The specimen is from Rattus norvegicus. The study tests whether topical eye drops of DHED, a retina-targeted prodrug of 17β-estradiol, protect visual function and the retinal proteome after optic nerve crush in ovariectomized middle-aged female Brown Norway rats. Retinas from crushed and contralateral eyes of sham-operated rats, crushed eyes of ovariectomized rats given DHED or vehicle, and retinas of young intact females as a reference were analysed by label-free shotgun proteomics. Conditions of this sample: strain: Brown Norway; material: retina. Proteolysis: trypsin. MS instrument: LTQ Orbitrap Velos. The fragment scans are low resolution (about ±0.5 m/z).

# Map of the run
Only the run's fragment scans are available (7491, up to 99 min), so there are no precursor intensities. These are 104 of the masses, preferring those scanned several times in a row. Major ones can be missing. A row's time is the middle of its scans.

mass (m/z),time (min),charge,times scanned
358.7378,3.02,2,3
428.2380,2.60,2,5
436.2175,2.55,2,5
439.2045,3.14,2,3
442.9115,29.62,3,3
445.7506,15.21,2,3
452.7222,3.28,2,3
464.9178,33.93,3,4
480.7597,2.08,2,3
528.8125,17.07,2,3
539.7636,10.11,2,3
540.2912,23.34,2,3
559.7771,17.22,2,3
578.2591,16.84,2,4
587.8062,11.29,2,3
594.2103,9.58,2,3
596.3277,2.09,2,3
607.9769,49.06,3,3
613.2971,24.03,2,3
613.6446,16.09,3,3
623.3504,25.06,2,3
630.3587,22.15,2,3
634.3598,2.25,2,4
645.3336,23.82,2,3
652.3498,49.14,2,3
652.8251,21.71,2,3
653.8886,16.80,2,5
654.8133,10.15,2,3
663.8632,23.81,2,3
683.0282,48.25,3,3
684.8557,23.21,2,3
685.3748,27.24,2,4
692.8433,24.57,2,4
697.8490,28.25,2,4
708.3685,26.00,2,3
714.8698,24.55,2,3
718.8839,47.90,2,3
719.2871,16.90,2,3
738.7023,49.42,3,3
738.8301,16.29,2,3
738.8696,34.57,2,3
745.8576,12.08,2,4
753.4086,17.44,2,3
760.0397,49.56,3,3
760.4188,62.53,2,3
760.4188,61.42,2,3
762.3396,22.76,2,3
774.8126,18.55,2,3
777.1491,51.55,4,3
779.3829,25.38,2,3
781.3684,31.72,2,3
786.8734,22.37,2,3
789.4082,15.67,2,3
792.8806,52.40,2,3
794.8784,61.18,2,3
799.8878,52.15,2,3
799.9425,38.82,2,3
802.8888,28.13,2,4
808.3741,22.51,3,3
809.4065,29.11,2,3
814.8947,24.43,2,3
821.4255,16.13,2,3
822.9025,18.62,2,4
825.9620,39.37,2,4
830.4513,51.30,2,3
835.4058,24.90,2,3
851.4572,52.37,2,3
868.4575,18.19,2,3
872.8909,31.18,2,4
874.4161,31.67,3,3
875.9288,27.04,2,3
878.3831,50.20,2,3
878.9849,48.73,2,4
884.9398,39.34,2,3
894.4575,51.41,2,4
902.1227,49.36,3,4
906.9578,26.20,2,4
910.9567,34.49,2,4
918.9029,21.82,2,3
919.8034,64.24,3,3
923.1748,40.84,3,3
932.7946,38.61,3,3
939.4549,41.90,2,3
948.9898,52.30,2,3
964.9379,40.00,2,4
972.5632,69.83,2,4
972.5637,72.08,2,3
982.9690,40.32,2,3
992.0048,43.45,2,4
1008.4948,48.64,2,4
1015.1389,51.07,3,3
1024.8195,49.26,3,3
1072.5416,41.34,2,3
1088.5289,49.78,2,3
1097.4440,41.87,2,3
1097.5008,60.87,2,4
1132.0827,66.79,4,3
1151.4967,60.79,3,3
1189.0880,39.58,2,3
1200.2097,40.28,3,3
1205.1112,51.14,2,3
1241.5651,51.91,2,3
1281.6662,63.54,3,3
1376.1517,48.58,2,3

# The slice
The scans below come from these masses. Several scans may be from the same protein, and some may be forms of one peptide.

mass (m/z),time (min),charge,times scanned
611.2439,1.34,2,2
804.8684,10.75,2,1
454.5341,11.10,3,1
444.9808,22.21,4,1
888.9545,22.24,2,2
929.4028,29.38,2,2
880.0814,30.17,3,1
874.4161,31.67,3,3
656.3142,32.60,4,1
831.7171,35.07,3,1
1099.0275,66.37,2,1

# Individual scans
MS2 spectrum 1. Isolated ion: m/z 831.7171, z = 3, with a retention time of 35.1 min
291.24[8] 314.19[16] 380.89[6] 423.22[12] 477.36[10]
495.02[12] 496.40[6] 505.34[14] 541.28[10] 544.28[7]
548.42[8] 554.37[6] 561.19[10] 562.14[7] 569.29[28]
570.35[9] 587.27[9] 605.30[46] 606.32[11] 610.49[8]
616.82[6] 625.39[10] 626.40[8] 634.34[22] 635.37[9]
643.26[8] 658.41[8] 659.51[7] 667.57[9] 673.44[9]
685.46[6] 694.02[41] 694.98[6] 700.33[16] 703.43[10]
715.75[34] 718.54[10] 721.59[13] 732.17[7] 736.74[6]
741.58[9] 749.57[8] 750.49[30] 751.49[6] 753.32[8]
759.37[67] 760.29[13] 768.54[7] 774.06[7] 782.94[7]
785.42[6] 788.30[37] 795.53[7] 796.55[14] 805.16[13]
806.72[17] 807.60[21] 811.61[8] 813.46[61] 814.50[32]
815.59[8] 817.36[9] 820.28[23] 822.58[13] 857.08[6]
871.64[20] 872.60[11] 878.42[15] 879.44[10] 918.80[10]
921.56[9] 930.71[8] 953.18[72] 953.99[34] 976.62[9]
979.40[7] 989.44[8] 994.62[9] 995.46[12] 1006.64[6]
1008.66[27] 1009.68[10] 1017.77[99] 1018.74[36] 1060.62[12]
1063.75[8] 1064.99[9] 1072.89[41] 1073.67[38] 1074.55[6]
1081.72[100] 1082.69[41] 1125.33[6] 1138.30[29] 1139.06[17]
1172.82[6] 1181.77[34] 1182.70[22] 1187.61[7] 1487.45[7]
Match: MSIQEYELIHQDKEDEGC[Carbamidomethyl]LR
Chance of being right: 99%
Not ruled out: none
From: Phosducin (Pdc, P20942)
Peak annotations:
505.34 y4
634.34 y5
878.42 y7
1006.64 y8
625.39 y10++
694.02 y11++
750.49 y12++
806.72 y13++
871.64 y14++
953.18 y15++
1017.77 y16++
1081.72 y17++
721.59 y17+++
1138.30 y18++
759.37 y18+++
1181.77 y19++
788.30 y19+++
930.71 b15++
989.44 y8-NH3
741.58 y12-H2O++
1008.66 y16-H2O++
314.19 b3-H2O
921.56 b15-H2O++
561.19 y9++ or a5
635.37 y5 isotope
879.44 y7 isotope

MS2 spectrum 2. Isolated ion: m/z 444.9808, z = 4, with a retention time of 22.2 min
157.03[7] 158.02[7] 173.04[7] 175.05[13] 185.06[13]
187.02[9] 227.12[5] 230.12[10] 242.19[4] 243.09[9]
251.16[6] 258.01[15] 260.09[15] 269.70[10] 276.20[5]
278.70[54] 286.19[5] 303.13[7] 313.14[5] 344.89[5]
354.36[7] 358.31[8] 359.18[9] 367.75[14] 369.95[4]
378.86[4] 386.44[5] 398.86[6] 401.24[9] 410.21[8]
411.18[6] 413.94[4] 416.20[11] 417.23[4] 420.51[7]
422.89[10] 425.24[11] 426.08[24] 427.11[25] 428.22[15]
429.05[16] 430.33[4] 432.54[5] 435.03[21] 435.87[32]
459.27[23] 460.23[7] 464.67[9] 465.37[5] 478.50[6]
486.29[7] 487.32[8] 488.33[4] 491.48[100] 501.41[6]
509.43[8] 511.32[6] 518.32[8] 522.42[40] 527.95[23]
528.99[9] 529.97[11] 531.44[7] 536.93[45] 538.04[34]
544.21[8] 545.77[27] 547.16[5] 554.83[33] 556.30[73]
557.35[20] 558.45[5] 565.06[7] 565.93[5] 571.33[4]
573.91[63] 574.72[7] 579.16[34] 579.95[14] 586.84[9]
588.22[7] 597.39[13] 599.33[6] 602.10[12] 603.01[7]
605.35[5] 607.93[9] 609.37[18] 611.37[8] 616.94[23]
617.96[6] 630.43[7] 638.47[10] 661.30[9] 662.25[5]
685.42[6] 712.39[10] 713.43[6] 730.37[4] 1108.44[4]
Match: FKLESEDGDSIPPSKK
Chance of being right: 99%
Not ruled out: none
From: Phosducin (Pdc, P20942)
Peak annotations:
459.27 y4
230.12 y4++
556.30 y5
278.70 y5++
464.67 y9++
522.42 y10++
586.84 y11++
630.43 y12++
276.20 b2
518.32 b4
605.35 b5
367.75 b6++
425.24 b7++
511.32 b9++
1108.44 b10
554.83 b10++
611.37 b11++
545.77 b10-H2O++
460.23 y4 isotope
557.35 y5 isotope

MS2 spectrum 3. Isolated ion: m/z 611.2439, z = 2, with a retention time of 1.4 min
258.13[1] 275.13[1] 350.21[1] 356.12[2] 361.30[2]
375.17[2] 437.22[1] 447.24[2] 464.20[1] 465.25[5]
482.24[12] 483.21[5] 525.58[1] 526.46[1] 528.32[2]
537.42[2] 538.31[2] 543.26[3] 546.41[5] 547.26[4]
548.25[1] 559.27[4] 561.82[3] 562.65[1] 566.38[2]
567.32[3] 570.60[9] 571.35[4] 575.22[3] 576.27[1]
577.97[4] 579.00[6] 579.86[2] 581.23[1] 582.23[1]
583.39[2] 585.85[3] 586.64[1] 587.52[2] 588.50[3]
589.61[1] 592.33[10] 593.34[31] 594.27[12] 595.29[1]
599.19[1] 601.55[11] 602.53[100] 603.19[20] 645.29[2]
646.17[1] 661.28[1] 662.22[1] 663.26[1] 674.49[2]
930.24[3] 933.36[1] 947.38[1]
Match: QC[Carbamidomethyl]MQDM[Oxidation]HQK
Chance of being right: 85%
Not ruled out: QC[Carbamidomethyl]M[Oxidation]QDMHQK - 10%
Localization is not certain.
From: Phosducin (Pdc, P20942)
Peak annotations (first sequence):
559.27 y4
930.24 b7-NH3
602.53 precursor-H2O++
603.19 precursor-NH3++

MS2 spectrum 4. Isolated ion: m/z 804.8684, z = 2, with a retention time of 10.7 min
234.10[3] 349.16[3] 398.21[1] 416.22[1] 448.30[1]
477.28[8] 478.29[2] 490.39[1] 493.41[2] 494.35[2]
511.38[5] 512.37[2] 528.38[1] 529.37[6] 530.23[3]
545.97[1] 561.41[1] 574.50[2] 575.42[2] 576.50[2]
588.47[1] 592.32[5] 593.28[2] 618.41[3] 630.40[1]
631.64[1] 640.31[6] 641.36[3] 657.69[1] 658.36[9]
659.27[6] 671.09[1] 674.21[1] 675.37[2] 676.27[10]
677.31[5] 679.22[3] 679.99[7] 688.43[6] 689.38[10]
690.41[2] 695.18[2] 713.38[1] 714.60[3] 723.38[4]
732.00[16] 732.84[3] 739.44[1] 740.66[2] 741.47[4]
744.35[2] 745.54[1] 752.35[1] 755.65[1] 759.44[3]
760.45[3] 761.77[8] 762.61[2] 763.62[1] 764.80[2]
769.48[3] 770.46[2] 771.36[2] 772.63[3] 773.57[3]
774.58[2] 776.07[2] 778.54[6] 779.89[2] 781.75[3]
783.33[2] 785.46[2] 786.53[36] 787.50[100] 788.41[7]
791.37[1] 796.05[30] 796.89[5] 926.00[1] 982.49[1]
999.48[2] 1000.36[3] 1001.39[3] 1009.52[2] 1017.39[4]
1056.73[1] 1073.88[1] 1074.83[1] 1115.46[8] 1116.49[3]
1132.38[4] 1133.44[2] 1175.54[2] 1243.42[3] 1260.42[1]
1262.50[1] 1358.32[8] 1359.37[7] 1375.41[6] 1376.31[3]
Match: QMSSPQSRDDKDSK
Chance of being right: 99%
Not ruled out: none
From: Phosducin (Pdc, P20942)
Peak annotations:
234.10 y2
349.16 y3
477.28 y4
592.32 y5
1017.39 b9
1132.38 b10
1375.41 b12
689.38 y6-H2O
999.48 b9-H2O
1000.36 b9-NH3
1115.46 b10-NH3
1243.42 b11-NH3
732.00 b13++ or y13-H2O++
796.05 precursor-H2O++
478.29 y4 isotope
593.28 y5 isotope
690.41 y6-H2O isotope
1116.49 b10-NH3 isotope
1133.44 b10 isotope
1376.31 b12 isotope

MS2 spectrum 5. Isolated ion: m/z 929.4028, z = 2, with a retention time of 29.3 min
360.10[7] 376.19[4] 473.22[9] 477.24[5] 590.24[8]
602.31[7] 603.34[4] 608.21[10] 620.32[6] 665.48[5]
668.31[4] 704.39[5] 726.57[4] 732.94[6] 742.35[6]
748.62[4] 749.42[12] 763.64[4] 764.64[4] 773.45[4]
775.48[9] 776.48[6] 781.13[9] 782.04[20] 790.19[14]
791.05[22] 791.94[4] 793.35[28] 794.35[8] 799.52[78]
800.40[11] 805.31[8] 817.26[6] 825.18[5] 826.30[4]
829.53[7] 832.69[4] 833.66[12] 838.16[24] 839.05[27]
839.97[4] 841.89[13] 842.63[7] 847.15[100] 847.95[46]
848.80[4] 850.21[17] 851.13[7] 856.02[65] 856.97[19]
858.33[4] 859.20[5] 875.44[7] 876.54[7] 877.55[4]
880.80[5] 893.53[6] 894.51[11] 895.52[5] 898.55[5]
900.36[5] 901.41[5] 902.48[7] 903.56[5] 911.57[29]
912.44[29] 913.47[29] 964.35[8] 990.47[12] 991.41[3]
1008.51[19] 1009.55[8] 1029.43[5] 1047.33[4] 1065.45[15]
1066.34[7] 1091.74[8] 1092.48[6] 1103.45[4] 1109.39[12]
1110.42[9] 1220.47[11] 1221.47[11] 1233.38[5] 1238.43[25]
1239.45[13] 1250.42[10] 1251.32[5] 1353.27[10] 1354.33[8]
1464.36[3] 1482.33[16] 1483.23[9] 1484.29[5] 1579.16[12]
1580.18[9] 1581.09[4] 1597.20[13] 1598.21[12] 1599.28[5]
Match: EIHDLGQTNTEDEDIE
Chance of being right: 99%
Not ruled out: none
From: Phosducin (Pdc, P20942)
Peak annotations:
376.19 y3
620.32 y5
850.21 y7
964.35 y8
1065.45 y9
1250.42 y11
608.21 b5
793.35 b7
894.51 b8
1008.51 b9
1109.39 b10
1238.43 b11
1482.33 b13
1047.33 y9-H2O
1233.38 y11-NH3
477.24 b4-H2O
590.24 b5-H2O
990.47 b9-H2O
1092.48 b10-NH3
1220.47 b11-H2O
1221.47 b11-NH3
1464.36 b13-H2O
799.52 b14++ or y14-H2O++
856.02 b15++ or y15-H2O++
794.35 b7 isotope
851.13 y7 isotope
895.52 b8 isotope
1009.55 b9 isotope
1066.34 y9 isotope
1110.42 b10 isotope
1239.45 b11 isotope
1251.32 y11 isotope
1483.23 b13 isotope

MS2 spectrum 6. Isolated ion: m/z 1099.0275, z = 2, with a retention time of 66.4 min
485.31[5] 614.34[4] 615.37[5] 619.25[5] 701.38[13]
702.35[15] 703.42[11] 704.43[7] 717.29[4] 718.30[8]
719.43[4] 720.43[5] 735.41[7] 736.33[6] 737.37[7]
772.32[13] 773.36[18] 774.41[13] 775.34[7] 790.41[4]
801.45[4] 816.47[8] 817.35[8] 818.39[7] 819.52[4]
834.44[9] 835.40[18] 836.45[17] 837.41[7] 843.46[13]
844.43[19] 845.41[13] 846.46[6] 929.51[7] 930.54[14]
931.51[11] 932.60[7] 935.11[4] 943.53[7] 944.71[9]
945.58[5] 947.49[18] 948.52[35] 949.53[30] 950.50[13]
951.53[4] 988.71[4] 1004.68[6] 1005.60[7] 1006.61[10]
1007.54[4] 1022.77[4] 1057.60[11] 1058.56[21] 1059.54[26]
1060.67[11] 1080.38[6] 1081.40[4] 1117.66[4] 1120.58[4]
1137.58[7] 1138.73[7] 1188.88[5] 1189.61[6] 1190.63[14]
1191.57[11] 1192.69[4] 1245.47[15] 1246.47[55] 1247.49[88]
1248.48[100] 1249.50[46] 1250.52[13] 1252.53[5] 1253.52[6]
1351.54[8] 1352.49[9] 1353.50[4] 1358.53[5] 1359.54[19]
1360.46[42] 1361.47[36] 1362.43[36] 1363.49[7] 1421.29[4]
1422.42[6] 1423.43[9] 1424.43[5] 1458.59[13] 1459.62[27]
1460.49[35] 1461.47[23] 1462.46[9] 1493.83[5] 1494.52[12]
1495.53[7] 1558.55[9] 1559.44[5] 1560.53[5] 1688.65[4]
Match: unknown

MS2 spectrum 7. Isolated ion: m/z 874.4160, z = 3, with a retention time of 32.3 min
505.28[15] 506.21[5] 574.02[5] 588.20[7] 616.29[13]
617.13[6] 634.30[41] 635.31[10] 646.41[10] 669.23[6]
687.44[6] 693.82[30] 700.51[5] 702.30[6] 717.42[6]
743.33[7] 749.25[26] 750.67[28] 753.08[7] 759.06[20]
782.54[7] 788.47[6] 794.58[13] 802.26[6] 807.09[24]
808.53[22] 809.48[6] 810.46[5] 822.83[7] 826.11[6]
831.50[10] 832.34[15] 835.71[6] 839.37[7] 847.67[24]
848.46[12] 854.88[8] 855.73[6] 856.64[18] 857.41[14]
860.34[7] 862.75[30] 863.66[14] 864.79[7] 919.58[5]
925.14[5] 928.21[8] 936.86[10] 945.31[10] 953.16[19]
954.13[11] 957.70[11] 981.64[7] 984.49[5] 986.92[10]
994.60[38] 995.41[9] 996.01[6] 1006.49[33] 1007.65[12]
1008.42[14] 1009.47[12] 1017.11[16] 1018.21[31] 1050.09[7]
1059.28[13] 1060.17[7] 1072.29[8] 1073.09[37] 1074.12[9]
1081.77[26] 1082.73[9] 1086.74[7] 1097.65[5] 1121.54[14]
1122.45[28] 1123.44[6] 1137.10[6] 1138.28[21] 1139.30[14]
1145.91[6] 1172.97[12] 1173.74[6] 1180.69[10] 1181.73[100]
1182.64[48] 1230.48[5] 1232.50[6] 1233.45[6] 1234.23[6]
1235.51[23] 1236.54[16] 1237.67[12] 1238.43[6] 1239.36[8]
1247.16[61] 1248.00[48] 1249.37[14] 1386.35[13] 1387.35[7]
Relative to scan 1, the neutral mass is about 128.10 Da heavier. Shared peaks include scan 1's y5, y8, y11++, y13++, y15++, y17++, y18++ and y19++. Shifted by that mass, divided by the ion's charge: that scan's b15++ to 994.60 (b16++ here).
Match: KMSIQEYELIHQDKEDEGC[Carbamidomethyl]LR
Chance of being right: 99%
Not ruled out: none
From: Phosducin (Pdc, P20942)
Peak annotations:
505.28 y4
634.30 y5
749.25 y6
1006.49 y8
1121.54 y9
1249.37 y10
1386.35 y11
693.82 y11++
807.09 y13++
953.16 y15++
1081.77 y17++
1138.28 y18++
1181.73 y19++
1247.16 y20++
588.20 b5
717.42 b6
1122.45 b9
1235.51 b10
808.53 b13++
936.86 b15++
994.60 b16++
1059.28 b17++
860.34 y7-H2O
616.29 y5-H2O or y10-H2O++
750.67 y12++ or b12++
506.21 y4 isotope
635.31 y5 isotope
1007.65 y8 isotope
1123.44 b9 isotope
1236.54 b10 isotope
1387.35 y11 isotope

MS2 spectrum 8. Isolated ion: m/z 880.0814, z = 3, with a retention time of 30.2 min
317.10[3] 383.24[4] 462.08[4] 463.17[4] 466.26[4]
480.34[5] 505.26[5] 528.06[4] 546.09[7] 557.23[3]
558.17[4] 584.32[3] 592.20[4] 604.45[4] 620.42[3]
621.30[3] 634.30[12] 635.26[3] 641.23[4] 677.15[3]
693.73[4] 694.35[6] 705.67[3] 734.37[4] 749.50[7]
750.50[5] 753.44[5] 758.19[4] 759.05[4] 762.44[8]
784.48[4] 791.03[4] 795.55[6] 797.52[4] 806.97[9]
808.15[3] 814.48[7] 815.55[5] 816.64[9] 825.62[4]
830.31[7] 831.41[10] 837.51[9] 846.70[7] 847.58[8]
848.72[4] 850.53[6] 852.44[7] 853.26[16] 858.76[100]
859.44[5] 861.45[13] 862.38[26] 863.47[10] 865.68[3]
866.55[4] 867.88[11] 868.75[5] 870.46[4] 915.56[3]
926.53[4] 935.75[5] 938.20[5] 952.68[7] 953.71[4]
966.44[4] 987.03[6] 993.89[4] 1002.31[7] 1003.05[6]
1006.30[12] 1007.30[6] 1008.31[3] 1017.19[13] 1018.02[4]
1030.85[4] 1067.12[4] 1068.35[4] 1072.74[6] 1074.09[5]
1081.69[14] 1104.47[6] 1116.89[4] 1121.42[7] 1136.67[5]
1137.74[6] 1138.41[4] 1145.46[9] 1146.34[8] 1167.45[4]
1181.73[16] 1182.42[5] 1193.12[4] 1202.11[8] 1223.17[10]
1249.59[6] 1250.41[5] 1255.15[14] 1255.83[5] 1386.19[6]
Match: KM[Oxidation]SIQEYELIHQDKEDEGC[Carbamidomethyl]LR isolated at M+1
Chance of being right: 99%
Not ruled out: none
From: Phosducin (Pdc, P20942)
Peak annotations:
505.26 y4
634.30 y5
1006.30 y8
1249.59 y10
806.97 y13++
1081.69 y17++
1181.73 y19++
1255.15 y20++
816.64 b13++
861.45 y7-NH3
862.38 y14-H2O++
1223.17 b20-H2O++
635.26 y5 isotope
1007.30 y8 isotope
1250.41 y10 isotope

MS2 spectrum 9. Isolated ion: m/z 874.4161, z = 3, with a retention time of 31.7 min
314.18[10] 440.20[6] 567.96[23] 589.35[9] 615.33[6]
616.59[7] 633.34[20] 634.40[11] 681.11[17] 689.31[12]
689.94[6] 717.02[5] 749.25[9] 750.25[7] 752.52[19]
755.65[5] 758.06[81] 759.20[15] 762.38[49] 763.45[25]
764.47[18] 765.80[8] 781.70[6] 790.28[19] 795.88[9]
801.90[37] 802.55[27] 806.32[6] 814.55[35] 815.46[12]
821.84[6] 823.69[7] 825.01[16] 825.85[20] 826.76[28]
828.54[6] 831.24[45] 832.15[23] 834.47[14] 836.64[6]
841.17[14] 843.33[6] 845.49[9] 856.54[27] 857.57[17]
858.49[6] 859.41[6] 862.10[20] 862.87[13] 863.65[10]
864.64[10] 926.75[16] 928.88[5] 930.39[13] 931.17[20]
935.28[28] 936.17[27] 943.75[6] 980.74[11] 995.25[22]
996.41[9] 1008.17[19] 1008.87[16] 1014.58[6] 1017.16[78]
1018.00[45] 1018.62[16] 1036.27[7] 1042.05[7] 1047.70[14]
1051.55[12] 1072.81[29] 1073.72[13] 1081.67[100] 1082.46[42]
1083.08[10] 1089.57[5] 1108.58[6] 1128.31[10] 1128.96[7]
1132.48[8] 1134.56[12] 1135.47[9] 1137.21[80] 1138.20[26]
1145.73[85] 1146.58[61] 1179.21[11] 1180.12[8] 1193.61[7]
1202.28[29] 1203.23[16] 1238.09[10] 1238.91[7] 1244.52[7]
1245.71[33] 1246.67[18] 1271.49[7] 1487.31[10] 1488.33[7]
Relative to scan 1, this peptide measures about 128.10 Da heavier. The peaks in common include that scan's b15++. Shifted by that mass, divided by the ion's charge: scan 1's y4 to 633.34 (y5 here), y5 to 762.38 (y6 here), y8 to 1134.56 (y9 here), y10++ to 689.31 (y11++ here), y11++ to 758.06 (y12++ here).
Match: MSIQEYELIHQDKEDEGC[Carbamidomethyl]LRK
Chance of being right: 99%
Not ruled out: none
From: Phosducin (Pdc, P20942)
Peak annotations:
633.34 y5
762.38 y6
1134.56 y9
567.96 y9++
689.31 y11++
758.06 y12++
814.55 y13++
1017.16 y16++
1081.67 y17++
1145.73 y18++
1202.28 y19++
801.90 y19+++
1245.71 y20++
589.35 b5
752.52 b6
1244.52 b10
930.39 b15++
995.25 b16++
1238.09 b20++
615.33 y5-H2O
859.41 y7-H2O
314.18 b3-H2O
1089.57 b9-H2O
1014.58 b17-H2O++
763.45 y6 isotope
1135.47 y9 isotope

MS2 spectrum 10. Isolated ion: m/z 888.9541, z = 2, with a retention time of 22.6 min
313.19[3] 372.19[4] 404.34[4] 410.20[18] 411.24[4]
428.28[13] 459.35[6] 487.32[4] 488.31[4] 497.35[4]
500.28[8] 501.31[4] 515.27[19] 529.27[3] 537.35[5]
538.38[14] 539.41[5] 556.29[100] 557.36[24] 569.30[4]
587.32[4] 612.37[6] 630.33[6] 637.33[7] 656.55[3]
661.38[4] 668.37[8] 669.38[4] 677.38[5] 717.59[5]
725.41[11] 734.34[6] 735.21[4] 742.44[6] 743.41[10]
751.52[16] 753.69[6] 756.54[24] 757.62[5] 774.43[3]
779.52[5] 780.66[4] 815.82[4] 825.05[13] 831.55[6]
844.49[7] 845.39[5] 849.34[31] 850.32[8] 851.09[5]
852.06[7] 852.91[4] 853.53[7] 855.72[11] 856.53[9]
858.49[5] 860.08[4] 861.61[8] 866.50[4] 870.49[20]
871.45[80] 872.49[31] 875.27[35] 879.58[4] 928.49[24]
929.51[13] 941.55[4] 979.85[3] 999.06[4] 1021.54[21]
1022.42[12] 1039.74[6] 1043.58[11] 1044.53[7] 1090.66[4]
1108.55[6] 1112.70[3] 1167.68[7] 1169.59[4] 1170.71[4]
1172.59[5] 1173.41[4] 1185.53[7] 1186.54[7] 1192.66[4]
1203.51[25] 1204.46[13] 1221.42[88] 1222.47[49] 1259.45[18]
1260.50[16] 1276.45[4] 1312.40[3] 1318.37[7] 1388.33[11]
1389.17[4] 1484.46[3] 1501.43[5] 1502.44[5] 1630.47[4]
The same neutral mass as scan 2, in a different charge state and at about the same time. Shared peaks include scan 2's b10, y4 and y5.
Match: FKLESEDGDSIPPSKK
Chance of being right: 98%
Not ruled out: none
From: Phosducin (Pdc, P20942)
Peak annotations:
459.35 y4
556.29 y5
756.54 y7
871.45 y8
928.49 y9
1043.58 y10
1172.59 y11
1259.45 y12
1388.33 y13
751.52 y14++
734.34 b6
849.34 b7
1021.54 b9
1108.55 b10
1221.42 b11
538.38 y5-H2O
853.53 y8-H2O
372.19 b3-NH3
500.28 b4-H2O
587.32 b5-H2O
1203.51 b11-H2O
557.36 y5 isotope
757.62 y7 isotope
850.32 b7 isotope
872.49 y8 isotope
929.51 y9 isotope
1022.42 b9 isotope
1044.53 y10 isotope
1173.41 y11 isotope
1222.47 b11 isotope
1260.50 y12 isotope
1389.17 y13 isotope

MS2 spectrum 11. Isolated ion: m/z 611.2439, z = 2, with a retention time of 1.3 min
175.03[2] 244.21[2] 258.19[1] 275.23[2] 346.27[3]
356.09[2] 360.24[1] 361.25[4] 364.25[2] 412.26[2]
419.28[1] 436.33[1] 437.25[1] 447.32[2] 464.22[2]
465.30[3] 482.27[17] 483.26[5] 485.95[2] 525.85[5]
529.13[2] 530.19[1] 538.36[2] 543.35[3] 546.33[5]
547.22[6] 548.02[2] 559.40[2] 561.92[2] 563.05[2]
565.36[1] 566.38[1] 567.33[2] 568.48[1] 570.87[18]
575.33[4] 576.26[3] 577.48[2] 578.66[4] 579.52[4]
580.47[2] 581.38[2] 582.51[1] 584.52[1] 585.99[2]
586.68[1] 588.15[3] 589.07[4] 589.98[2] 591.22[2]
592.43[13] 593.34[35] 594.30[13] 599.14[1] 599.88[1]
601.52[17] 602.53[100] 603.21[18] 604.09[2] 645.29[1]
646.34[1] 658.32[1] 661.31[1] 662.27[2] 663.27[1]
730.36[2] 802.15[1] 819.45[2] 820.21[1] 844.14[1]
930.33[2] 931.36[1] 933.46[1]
Match: QC[Carbamidomethyl]M[Oxidation]QDMHQK
Chance of being right: 85%
Not ruled out: QC[Carbamidomethyl]MQDM[Oxidation]HQK - 15%
Localization is not certain.
From: Phosducin (Pdc, P20942)
Peak annotations (first sequence):
412.26 y3
543.35 y4
546.33 b4-H2O
662.27 b5-NH3
602.53 precursor-H2O++
603.21 precursor-NH3++
663.27 b5-NH3 isotope

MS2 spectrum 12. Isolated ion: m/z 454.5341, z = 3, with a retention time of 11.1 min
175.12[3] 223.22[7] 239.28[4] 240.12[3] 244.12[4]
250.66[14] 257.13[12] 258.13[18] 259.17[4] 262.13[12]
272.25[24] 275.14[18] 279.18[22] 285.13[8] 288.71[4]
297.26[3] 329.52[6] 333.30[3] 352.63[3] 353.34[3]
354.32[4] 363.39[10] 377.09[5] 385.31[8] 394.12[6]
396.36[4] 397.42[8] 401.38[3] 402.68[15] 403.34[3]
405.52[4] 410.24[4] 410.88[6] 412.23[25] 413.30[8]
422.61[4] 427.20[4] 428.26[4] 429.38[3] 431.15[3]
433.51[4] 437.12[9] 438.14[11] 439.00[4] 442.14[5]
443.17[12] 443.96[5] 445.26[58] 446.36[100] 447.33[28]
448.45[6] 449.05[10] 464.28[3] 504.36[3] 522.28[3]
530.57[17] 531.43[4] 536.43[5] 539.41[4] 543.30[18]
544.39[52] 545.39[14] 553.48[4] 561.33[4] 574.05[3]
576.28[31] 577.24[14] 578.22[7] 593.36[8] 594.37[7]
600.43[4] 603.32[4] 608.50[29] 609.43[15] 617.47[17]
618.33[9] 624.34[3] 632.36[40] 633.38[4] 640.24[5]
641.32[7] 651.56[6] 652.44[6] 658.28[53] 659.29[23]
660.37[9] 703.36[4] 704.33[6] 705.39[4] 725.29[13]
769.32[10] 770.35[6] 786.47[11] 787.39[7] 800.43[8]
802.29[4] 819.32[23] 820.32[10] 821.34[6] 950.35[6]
Match: RQC[Carbamidomethyl]MQDMHQK
Chance of being right: 99%
Not ruled out: none
From: Phosducin (Pdc, P20942)
Peak annotations:
275.14 y2
412.23 y3
543.30 y4
272.25 y4++
658.28 y5
786.47 y6
603.32 y9++
402.68 y9+++
285.13 b2
445.26 b3
576.28 b4
704.33 b5
352.63 b5++
819.32 b6
950.35 b7
544.39 b8++
363.39 b8+++
608.50 b9++
258.13 y2-NH3
769.32 y6-NH3
427.20 b3-H2O
257.13 a2 or y2-H2O
413.30 y3 isotope
577.24 b4 isotope
659.29 y5 isotope
705.39 b5 isotope
770.35 y6-NH3 isotope
787.39 y6 isotope
820.32 b6 isotope

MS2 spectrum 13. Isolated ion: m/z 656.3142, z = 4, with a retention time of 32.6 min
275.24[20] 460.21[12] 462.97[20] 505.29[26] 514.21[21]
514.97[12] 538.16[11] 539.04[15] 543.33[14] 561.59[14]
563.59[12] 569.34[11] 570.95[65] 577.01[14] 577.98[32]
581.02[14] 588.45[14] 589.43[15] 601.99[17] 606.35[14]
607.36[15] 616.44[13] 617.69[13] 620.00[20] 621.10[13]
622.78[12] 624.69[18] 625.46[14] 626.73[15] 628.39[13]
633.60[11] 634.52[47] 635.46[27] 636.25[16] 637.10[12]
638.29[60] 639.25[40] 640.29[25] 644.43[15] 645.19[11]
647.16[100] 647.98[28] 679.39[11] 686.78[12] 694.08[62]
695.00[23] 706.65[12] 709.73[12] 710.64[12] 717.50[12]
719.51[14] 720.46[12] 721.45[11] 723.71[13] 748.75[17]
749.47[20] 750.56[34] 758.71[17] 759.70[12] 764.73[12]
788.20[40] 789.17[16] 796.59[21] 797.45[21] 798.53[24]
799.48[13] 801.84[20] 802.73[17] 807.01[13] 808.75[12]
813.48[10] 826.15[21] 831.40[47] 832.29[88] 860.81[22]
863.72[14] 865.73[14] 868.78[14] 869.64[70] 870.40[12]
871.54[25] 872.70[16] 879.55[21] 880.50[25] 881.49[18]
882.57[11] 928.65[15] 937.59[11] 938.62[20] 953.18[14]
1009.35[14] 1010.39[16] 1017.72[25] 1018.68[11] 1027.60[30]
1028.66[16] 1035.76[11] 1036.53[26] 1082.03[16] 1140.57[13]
Match: KMSIQEYELIHQDKEDEGC[Carbamidomethyl]LR isolated at M+1
Chance of being right: 99%
Not ruled out: none
From: Phosducin (Pdc, P20942)
Peak annotations:
505.29 y4
634.52 y5
749.47 y6
694.08 y11++
750.56 y12++
807.01 y13++
871.54 y14++
953.18 y15++
1017.72 y16++
788.20 y19+++
460.21 b4
588.45 b5
717.50 b6
880.50 b7
808.75 b13++
881.49 b7 isotope

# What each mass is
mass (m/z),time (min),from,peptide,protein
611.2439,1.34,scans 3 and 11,QC[Carbamidomethyl]MQDM[Oxidation]HQK (site uncertain),Pdc
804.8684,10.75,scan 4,QMSSPQSRDDKDSK,Pdc
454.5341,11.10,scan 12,RQC[Carbamidomethyl]MQDMHQK,Pdc
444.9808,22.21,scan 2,FKLESEDGDSIPPSKK,Pdc
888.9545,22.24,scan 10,FKLESEDGDSIPPSKK,Pdc
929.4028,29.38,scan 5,EIHDLGQTNTEDEDIE,Pdc
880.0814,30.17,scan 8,KM[Oxidation]SIQEYELIHQDKEDEGC[Carbamidomethyl]LR isolated at M+1,Pdc
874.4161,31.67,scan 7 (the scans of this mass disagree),KMSIQEYELIHQDKEDEGC[Carbamidomethyl]LR,Pdc
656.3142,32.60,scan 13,KMSIQEYELIHQDKEDEGC[Carbamidomethyl]LR isolated at M+1,Pdc
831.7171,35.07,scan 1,MSIQEYELIHQDKEDEGC[Carbamidomethyl]LR,Pdc
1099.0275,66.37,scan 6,unassigned,-

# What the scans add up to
- Scans 1, 2, 3, 4, 5, 7, 8, 9, 10, 11, 12 and 13: 8 peptides of Phosducin (Pdc, P20942). These scans cover residues 32-47, 52-65, 71-92, 95-104 and 231-246 of its 246 residues.